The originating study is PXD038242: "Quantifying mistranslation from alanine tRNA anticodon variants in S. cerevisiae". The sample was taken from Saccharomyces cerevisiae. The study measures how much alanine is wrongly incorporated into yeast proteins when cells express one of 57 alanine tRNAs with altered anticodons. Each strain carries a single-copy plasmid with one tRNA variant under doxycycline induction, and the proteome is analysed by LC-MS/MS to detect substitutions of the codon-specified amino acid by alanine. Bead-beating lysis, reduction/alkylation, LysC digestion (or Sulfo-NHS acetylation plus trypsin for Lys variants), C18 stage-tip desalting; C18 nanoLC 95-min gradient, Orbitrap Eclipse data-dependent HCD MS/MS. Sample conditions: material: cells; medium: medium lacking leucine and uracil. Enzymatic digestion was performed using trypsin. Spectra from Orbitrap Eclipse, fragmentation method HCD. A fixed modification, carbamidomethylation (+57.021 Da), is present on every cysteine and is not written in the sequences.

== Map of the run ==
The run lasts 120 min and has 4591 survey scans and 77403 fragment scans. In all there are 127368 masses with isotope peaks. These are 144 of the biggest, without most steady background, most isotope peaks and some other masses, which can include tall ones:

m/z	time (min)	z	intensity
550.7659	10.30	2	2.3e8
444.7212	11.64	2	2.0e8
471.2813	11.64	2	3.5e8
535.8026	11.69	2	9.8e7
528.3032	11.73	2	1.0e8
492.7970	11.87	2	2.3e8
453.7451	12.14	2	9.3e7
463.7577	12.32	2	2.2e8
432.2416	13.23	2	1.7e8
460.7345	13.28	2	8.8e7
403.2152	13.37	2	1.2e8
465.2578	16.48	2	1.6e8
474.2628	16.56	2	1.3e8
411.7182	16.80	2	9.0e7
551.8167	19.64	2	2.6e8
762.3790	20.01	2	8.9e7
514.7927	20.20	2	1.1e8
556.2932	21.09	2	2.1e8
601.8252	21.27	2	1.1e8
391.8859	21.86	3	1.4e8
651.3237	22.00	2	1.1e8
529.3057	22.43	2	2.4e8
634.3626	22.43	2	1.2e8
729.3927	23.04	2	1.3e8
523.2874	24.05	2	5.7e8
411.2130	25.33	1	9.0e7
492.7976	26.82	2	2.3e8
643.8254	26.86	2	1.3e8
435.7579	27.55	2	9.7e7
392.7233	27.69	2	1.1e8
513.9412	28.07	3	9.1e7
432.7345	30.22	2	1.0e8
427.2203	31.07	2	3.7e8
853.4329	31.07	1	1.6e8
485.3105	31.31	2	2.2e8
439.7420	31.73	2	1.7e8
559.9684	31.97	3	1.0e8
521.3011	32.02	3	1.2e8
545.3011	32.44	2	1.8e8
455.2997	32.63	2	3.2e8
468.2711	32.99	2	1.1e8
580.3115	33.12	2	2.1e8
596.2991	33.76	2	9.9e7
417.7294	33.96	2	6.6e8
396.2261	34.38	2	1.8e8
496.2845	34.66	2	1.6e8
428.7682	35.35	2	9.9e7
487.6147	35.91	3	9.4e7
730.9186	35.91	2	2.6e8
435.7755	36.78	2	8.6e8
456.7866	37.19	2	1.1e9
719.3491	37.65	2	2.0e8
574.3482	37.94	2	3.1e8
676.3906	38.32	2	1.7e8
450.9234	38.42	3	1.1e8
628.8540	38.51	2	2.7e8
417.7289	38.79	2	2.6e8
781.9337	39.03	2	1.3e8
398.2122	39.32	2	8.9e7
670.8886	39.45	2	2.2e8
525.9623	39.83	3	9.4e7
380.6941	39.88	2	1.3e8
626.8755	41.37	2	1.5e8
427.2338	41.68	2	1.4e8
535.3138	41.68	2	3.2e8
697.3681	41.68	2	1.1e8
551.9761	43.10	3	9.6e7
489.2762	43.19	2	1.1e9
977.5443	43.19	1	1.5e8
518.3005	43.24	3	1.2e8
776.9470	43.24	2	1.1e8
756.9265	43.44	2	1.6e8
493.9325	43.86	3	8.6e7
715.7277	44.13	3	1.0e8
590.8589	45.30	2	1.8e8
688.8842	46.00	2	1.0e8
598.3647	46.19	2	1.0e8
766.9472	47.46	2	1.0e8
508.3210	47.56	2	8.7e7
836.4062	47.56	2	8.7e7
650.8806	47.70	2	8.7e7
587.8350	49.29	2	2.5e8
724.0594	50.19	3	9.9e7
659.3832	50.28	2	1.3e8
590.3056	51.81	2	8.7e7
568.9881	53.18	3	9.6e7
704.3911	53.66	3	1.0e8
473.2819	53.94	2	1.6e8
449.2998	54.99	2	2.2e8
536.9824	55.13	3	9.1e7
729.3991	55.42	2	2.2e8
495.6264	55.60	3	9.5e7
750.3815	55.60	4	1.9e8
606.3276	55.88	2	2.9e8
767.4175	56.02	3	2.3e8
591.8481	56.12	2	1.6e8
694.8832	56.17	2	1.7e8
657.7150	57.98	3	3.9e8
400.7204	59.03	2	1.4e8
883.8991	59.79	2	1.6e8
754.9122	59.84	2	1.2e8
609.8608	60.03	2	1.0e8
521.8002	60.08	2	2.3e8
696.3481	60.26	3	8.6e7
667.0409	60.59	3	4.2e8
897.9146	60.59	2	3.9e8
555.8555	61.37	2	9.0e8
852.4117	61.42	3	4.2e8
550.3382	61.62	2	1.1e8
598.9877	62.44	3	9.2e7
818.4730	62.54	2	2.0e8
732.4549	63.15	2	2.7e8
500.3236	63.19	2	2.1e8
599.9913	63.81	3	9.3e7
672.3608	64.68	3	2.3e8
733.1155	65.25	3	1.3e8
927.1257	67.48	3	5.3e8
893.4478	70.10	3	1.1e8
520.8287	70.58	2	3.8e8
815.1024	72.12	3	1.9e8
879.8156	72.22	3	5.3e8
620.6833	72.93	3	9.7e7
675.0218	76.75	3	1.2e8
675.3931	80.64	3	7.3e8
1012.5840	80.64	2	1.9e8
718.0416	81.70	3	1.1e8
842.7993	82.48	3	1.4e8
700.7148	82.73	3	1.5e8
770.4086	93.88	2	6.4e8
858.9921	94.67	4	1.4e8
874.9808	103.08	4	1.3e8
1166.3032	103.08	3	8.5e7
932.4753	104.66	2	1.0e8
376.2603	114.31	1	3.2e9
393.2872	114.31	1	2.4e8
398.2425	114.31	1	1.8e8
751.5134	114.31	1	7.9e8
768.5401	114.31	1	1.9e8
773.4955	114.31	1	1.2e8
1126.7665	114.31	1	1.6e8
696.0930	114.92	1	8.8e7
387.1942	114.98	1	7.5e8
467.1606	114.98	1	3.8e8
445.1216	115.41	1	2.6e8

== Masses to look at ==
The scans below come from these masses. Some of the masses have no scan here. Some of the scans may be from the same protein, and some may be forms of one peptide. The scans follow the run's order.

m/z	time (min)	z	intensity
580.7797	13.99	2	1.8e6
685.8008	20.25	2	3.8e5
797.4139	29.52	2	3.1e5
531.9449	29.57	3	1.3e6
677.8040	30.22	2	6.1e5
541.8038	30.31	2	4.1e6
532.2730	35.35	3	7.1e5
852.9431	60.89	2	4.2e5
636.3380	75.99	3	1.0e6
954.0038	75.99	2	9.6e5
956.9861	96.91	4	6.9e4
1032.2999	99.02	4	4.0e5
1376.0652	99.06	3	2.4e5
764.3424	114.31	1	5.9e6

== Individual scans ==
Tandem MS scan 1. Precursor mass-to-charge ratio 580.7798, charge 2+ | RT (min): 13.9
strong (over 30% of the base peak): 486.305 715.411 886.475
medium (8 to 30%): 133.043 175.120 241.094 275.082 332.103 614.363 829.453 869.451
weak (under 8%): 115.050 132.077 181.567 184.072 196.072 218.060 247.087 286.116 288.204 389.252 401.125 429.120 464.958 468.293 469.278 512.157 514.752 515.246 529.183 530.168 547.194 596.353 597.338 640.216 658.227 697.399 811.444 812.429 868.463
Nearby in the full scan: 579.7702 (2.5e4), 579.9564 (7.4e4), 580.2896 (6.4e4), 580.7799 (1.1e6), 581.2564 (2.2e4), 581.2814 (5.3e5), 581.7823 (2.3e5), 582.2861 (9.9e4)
Fragment matches: 115.05 is b2 | 133.04 is C(cam) immonium | 175.12 is y1 | 218.06 is int. GC | 247.09 is a3 | 275.08 is b3 | 288.20 is y2 | 332.10 is b4 | 389.25 is y3 | 429.12 is b5-NH3 | 468.29 is y4-H2O | 469.28 is y4-NH3 | 486.31 is y4 | 514.75 is y9-H2O++ | 515.25 is y9-NH3++ | 529.18 is b6-H2O | 530.17 is b6-NH3 | 547.19 is b6 | 596.35 is y5-H2O | 597.34 is y5-NH3 | 614.36 is y5 | 658.23 is b7-NH3 | 697.40 is y6-H2O | 715.41 is y6 | 811.44 is y7-H2O | 812.43 is y7-NH3 | 829.45 is y7 | 868.46 is y8-H2O | 869.45 is y8-NH3 | 886.48 is y8
Candidates:
#1 GGCGNTQPTIR (99%)

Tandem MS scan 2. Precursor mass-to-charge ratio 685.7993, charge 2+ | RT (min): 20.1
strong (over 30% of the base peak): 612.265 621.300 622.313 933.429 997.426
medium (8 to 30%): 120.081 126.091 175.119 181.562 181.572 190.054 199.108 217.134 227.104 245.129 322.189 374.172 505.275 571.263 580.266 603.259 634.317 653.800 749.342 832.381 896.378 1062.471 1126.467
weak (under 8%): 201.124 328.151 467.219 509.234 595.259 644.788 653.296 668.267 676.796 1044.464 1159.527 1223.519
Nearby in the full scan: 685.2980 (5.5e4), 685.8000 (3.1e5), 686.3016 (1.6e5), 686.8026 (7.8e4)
Fragment matches: 120.08 is F immonium | 175.12 is y1 | 199.11 is int. PE-CO | 217.13 is a2 | 227.10 is int. PE | 245.13 is b2 | 328.15 is int. PET | 374.17 is b3 | 505.28 is y4 | 580.27 is y10-CH4SO++ | 603.26 is y10-H2O++ | 612.27 is y10++ | 634.32 is y5 | 653.80 is precursor-CH4SO++ | 676.80 is precursor-H2O++ | 749.34 is y6 | 832.38 is y7-CH4SO | 896.38 is y7 | 933.43 is y8-CH4SO | 997.43 is y8 | 1062.47 is y9-CH4SO | 1126.47 is y9 | 1159.53 is y10-CH4SO | 1223.52 is y10
Candidates:
#1 FPETM[Oxidation]DETQTR (99%)

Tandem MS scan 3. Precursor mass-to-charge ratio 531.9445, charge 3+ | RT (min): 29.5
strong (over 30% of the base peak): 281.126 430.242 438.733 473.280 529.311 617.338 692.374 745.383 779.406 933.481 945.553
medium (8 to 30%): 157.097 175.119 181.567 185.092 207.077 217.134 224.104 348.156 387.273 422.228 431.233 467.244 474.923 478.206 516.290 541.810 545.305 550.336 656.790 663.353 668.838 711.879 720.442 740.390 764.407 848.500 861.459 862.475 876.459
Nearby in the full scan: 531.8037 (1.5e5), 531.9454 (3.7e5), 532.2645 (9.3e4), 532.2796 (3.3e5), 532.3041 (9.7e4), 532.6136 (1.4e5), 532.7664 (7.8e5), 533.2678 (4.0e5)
Fragment matches: 175.12 is y1 | 387.27 is y3 | 473.28 is y8++ | 474.92 is y12+++ | 478.21 is int. PNEH | 541.81 is y9++ | 550.34 is y4 | 663.35 is y11++ | 711.88 is y12++ | 720.44 is y5 | 740.39 is y13++ | 848.50 is y7 | 945.55 is y8
Candidates:
#1 NGPNEHPGAK[Acetyl]YVIR (99%)
Probably co-isolated: DSPFTAAAQR, charge 2, m/z 532.26; its peaks: 516.29 is y5 | 617.34 is y6 | 764.41 is y7 | 861.46 is y8

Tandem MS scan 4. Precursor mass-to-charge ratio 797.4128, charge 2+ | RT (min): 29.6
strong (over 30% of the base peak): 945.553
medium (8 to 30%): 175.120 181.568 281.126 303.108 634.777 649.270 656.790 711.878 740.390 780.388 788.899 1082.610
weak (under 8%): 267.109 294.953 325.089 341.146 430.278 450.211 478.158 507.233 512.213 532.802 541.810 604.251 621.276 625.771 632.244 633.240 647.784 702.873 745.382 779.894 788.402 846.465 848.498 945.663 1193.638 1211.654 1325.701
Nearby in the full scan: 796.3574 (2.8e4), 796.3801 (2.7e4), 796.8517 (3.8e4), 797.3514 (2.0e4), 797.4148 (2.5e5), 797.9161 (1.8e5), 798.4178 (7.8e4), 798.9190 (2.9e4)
The same neutral mass as scan 3, at another charge and at about the same time. Shared peaks include scan 3's y1, y7, y8, y9++, y12++ and y13++.
Fragment matches: 175.12 is y1 | 267.11 is int. EH | 341.15 is int. PNE | 512.21 is b5 | 541.81 is y9++ | 621.28 is a6 | 632.24 is b6-NH3 | 649.27 is b6 | 702.87 is y12-H2O++ | 711.88 is y12++ | 740.39 is y13++ | 788.40 is precursor-H2O++ | 788.90 is precursor-NH3++ | 848.50 is y7 | 945.55 is y8 | 1082.61 is y9 | 1193.64 is y10-H2O | 1211.65 is y10 | 1325.70 is y11
Candidates:
#1 NGPNEHPGAK[Acetyl]YVIR (99%)

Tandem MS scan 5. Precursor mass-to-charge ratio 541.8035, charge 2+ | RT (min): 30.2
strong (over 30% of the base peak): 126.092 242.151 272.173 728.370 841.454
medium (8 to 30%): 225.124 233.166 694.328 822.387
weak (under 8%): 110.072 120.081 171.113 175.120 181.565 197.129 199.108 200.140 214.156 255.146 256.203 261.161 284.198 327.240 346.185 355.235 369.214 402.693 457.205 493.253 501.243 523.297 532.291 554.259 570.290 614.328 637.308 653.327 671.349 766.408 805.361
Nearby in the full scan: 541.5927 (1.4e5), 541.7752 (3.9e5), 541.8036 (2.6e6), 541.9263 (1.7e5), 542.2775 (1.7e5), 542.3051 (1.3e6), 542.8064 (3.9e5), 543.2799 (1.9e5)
Fragment matches: 126.09 is K(ac)-NH3 immonium | 171.11 is int. IG | 175.12 is y1 | 214.16 is a2 | 225.12 is b2-NH3 | 242.15 is b2 | 255.15 is y2-NH3 | 256.20 is int. K[Acetyl]I-CO | 272.17 is y2 | 284.20 is int. K[Acetyl]I | 327.24 is a3 | 355.24 is b3 | 501.24 is y4 | 614.33 is y5 | 671.35 is y6 | 728.37 is y7 | 841.45 is y8
Candidates:
#1 AK[Acetyl]IGGLNDPR (98%)

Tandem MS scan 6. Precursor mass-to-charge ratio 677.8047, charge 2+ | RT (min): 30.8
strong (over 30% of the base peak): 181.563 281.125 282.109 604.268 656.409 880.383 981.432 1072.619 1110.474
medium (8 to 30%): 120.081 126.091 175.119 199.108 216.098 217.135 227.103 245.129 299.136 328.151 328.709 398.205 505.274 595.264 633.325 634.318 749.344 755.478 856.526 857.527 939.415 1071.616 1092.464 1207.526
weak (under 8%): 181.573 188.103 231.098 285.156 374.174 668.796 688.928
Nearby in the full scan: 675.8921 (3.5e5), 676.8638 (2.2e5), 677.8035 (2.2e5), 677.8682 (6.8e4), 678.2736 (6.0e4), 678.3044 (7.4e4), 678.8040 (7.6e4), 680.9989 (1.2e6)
Compared with scan 2, this peptide measures about 15.99 Da lighter. Recurring here: scan 2's b2, b3, y1, y4, y5 and y6. Moved by the same mass, divided by the ion's charge: scan 2's y7 to 880.38, y8 to 981.43, y9 to 1110.47, y10 to 1207.53, y10++ to 604.27.
Fragment matches: 120.08 is F immonium | 175.12 is y1 | 199.11 is int. PE-CO | 217.14 is a2 | 227.10 is int. PE | 231.10 is int. ET | 245.13 is b2 | 328.15 is int. PET | 374.17 is b3 | 505.27 is y4 | 595.26 is y10-H2O++ | 604.27 is y10++ | 634.32 is y5 | 668.80 is precursor-H2O++ | 749.34 is y6 | 880.38 is y7 | 981.43 is y8 | 1092.46 is y9-H2O | 1110.47 is y9 | 1207.53 is y10
Candidates:
#1 FPETMDETQTR (99%)

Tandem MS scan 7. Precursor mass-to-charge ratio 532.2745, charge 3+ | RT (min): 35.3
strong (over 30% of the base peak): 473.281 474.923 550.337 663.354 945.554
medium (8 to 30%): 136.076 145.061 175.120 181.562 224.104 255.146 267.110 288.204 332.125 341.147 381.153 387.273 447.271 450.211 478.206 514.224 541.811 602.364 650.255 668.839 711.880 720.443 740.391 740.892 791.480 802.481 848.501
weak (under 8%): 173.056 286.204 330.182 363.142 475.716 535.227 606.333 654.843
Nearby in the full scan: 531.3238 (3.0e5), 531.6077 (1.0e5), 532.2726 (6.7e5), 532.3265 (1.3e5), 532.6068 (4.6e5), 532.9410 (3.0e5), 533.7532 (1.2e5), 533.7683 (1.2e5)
Against scan 3, this peptide measures about 0.99 Da heavier. The peaks in common include scan 3's y7, y8, y8++, y9++, y11++, y12++, y12+++ and y13++.
Fragment matches: 136.08 is Y immonium | 145.06 is a2 | 173.06 is b2 | 175.12 is y1 | 267.11 is int. EH | 288.20 is y2 | 341.15 is int. PNE | 363.14 is int. NEH-H2O | 381.15 is int. NEH | 387.27 is y3 | 473.28 is y8++ | 474.92 is y12+++ | 478.21 is int. PNEH | 541.81 is y9++ | 550.34 is y4 | 606.33 is y10++ | 650.26 is b6 | 654.84 is y11-NH3++ | 663.35 is y11++ | 711.88 is y12++ | 720.44 is y5 | 740.39 is y13++ | 740.89 is y13++ M+1 | 791.48 is y6 | 848.50 is y7 | 945.55 is y8
Candidates:
#1 N[Deamidated]GPNEHPGAK[Acetyl]YVIR (90%)

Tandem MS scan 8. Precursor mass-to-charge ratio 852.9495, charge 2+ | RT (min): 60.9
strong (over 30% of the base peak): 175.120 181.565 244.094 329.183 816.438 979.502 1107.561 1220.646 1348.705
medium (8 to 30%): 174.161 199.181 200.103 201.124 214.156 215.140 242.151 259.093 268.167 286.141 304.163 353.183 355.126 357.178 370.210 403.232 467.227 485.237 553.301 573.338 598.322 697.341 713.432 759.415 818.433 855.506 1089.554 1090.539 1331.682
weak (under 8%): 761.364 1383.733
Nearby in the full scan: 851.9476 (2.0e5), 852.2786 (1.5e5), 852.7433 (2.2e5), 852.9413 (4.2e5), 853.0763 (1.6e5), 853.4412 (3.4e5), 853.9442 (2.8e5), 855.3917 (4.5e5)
Fragment matches: 175.12 is y1 | 214.16 is int. IQ-CO | 242.15 is int. IQ | 244.09 is b3 | 286.14 is int. GDI | 304.16 is y2 | 329.18 is a4 | 357.18 is b4 | 370.21 is int. QLQ | 403.23 is y3 | 467.23 is b5-H2O | 485.24 is b5 | 573.34 is y4 | 598.32 is b6 | 759.42 is y5 | 816.44 is y6 | 979.50 is y7 | 1089.55 is y8-H2O | 1090.54 is y8-NH3 | 1107.56 is y8 | 1220.65 is y9 | 1331.68 is y10-NH3 | 1348.71 is y10
Candidates:
#1 AGDIQLQYGWK[Acetyl]VER (90%)

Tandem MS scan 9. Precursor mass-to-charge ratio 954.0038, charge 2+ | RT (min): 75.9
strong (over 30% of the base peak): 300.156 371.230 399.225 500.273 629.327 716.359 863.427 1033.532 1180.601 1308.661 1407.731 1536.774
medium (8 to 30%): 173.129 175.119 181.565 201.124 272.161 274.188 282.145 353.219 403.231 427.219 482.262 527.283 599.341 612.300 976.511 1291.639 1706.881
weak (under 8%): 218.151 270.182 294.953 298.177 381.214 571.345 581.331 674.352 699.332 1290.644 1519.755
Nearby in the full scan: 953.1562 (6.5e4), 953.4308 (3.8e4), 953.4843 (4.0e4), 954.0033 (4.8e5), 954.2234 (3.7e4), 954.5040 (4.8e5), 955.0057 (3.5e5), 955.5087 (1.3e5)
Fragment matches: 173.13 is a2 | 175.12 is y1 | 201.12 is b2 | 270.18 is int. VK[Acetyl] | 272.16 is int. K[Acetyl]E-CO | 274.19 is y2 | 282.15 is int. K[Acetyl]E-H2O | 300.16 is int. K[Acetyl]E | 353.22 is b3-H2O | 371.23 is b3 | 381.21 is int. VK[Acetyl]E-H2O | 399.23 is int. VK[Acetyl]E | 403.23 is y3 | 482.26 is b4-H2O | 500.27 is b4 | 527.28 is int. K[Acetyl]EVQ | 571.35 is a5 | 581.33 is b5-H2O | 599.34 is b5 | 612.30 is y5-NH3 | 629.33 is y5 | 699.33 is y6-NH3 | 716.36 is y6 | 863.43 is y7 | 976.51 is y8 | 1033.53 is y9 | 1180.60 is y10 | 1290.64 is y11-H2O | 1291.64 is y11-NH3 | 1308.66 is y11 | 1407.73 is y12 | 1519.76 is y13-NH3 | 1536.77 is y13 | 1706.88 is y14
Candidates:
#1 TVK[Acetyl]EVQFGLFSPEEVR (99%)

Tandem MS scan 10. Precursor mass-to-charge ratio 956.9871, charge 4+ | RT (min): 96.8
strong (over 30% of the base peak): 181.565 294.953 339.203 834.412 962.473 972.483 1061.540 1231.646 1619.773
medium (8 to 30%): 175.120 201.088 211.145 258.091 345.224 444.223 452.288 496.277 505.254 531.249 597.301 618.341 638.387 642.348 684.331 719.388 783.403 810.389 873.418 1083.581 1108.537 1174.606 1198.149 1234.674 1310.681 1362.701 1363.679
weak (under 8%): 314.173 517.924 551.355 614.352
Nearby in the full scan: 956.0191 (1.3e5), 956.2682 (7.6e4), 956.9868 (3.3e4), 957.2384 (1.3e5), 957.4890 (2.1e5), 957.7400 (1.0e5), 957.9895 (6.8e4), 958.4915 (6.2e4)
Fragment matches: 175.12 is y1 | 201.09 is b2 | 211.15 is int. PL | 258.09 is int. PC | 314.17 is b3 | 339.20 is int. PLQ | 345.22 is y3 | 452.29 is int. PLQI | 505.25 is y4 | 551.36 is int. PLQIV | 597.30 is y15+++ | 614.35 is a6 | 618.34 is y5 | 638.39 is int. PLQIVS | 642.35 is b6 | 719.39 is y6 | 810.39 is y14++ | 834.41 is y7 | 873.42 is b8 | 962.47 is y8 | 972.48 is b9 | 1061.54 is y9 | 1108.54 is y19++ | 1231.65 is y11 | 1310.68 is b12 | 1362.70 is y12 | 1619.77 is y14
Candidates:
#1 AELSQLCAVPLQIVSPQSNK[Acetyl]PCMGIVQDTLCGIR (99%)

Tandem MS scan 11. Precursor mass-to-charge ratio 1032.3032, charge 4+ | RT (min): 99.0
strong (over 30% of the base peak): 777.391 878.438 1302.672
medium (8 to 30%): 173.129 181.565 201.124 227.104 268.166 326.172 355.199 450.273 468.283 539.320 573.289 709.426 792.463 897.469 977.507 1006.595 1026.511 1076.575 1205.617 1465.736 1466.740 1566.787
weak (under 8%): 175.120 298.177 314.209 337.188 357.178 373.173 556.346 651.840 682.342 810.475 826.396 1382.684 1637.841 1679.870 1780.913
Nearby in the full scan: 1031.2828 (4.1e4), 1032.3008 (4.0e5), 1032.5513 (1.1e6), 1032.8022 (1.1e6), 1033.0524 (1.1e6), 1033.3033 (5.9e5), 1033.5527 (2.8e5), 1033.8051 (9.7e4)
Fragment matches: 173.13 is a2 | 175.12 is y1 | 201.12 is b2 | 227.10 is int. PE | 268.17 is int. PK[Acetyl] | 298.18 is int. VTP | 314.21 is b3 | 326.17 is int. PEV | 337.19 is int. PK[Acetyl]S-H2O | 355.20 is int. PK[Acetyl]S | 357.18 is int. NLE | 373.17 is int. ISGD | 468.28 is int. PK[Acetyl]SI | 539.32 is int. PK[Acetyl]SIA | 573.29 is b6 | 651.84 is y11++ | 682.34 is int. PNLELD | 709.43 is int. PK[Acetyl]SIAK[Acetyl] | 777.39 is y6 | 878.44 is y7 | 897.47 is b9 | 977.51 is y8 | 1026.51 is b10 | 1076.58 is y9 | 1205.62 is y10 | 1302.67 is y11 | 1382.68 is b13 | 1465.74 is y12 | 1466.74 is y12 M+1 | 1566.79 is y13 | 1637.84 is b16 | 1679.87 is y14 | 1780.91 is y15
Candidates:
#1 TVISGDPNLELDQVGVPK[Acetyl]SIAK[Acetyl]TLTYPEVVTPYNIDR (90%)

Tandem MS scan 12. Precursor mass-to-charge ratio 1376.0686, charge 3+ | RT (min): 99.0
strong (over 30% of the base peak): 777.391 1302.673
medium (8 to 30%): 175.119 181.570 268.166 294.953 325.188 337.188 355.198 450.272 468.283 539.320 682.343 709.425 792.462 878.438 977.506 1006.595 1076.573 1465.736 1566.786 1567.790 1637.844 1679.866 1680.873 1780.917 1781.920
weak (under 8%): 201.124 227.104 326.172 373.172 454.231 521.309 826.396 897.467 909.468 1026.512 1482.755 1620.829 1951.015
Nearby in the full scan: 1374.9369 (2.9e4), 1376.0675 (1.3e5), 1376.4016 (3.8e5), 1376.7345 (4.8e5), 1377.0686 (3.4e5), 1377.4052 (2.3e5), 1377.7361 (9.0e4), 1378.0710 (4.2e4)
Fragment matches: 175.12 is y1 | 201.12 is b2 | 227.10 is int. PE | 268.17 is int. PK[Acetyl] | 325.19 is int. PNL | 326.17 is int. PEV | 337.19 is int. PK[Acetyl]S-H2O | 355.20 is int. PK[Acetyl]S | 373.17 is int. ISGD | 454.23 is int. PNLE | 468.28 is int. PK[Acetyl]SI | 539.32 is int. PK[Acetyl]SIA | 682.34 is int. PNLELD | 709.43 is int. PK[Acetyl]SIAK[Acetyl] | 777.39 is y6 | 878.44 is y7 | 897.47 is b9 | 977.51 is y8 | 1026.51 is b10 | 1076.57 is y9 | 1302.67 is y11 | 1465.74 is y12 | 1566.79 is y13 | 1567.79 is y13 M+1 | 1620.83 is b16-NH3 | 1637.84 is b16 | 1679.87 is y14 | 1680.87 is y14 M+1 | 1780.92 is y15 | 1781.92 is y15 M+1 | 1951.02 is y16
Candidates:
#1 TVISGDPNLELDQVGVPK[Acetyl]SIAK[Acetyl]TLTYPEVVTPYNIDR (40%)

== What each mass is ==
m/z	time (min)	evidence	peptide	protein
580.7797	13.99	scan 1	GGCGNTQPTIR	RPO21
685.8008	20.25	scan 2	FPETM[Oxidation]DETQTR	RPO21
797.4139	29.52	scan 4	NGPNEHPGAK[Acetyl]YVIR	RPO21
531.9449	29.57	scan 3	NGPNEHPGAK[Acetyl]YVIR	RPO21
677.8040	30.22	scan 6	FPETMDETQTR	RPO21
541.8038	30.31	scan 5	AK[Acetyl]IGGLNDPR	RPO21
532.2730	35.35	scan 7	N[Deamidated]GPNEHPGAK[Acetyl]YVIR	RPO21
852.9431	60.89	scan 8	AGDIQLQYGWK[Acetyl]VER	RPO21
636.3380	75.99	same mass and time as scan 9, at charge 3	TVK[Acetyl]EVQFGLFSPEEVR	RPO21
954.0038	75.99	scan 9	TVK[Acetyl]EVQFGLFSPEEVR	RPO21
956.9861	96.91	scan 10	AELSQLCAVPLQIVSPQSNK[Acetyl]PCMGIVQDTLCGIR	RPO21
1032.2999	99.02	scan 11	TVISGDPNLELDQVGVPK[Acetyl]SIAK[Acetyl]TLTYPEVVTPYNIDR	RPO21
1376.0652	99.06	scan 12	TVISGDPNLELDQVGVPK[Acetyl]SIAK[Acetyl]TLTYPEVVTPYNIDR (only a guess)	RPO21, if the peptide is right
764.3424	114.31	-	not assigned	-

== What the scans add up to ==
- Scans 1, 2, 3, 4, 5, 6, 7, 8, 9, 10 and 11: 8 peptides of DNA-directed RNA polymerase II subunit RPB1 (RPO21, P04050). These scans cover residues 13-28, 37-57, 165-175, 351-387, 394-407, 421-434 and 499-532 of its 1733 residues. Scan 12 may belong here too.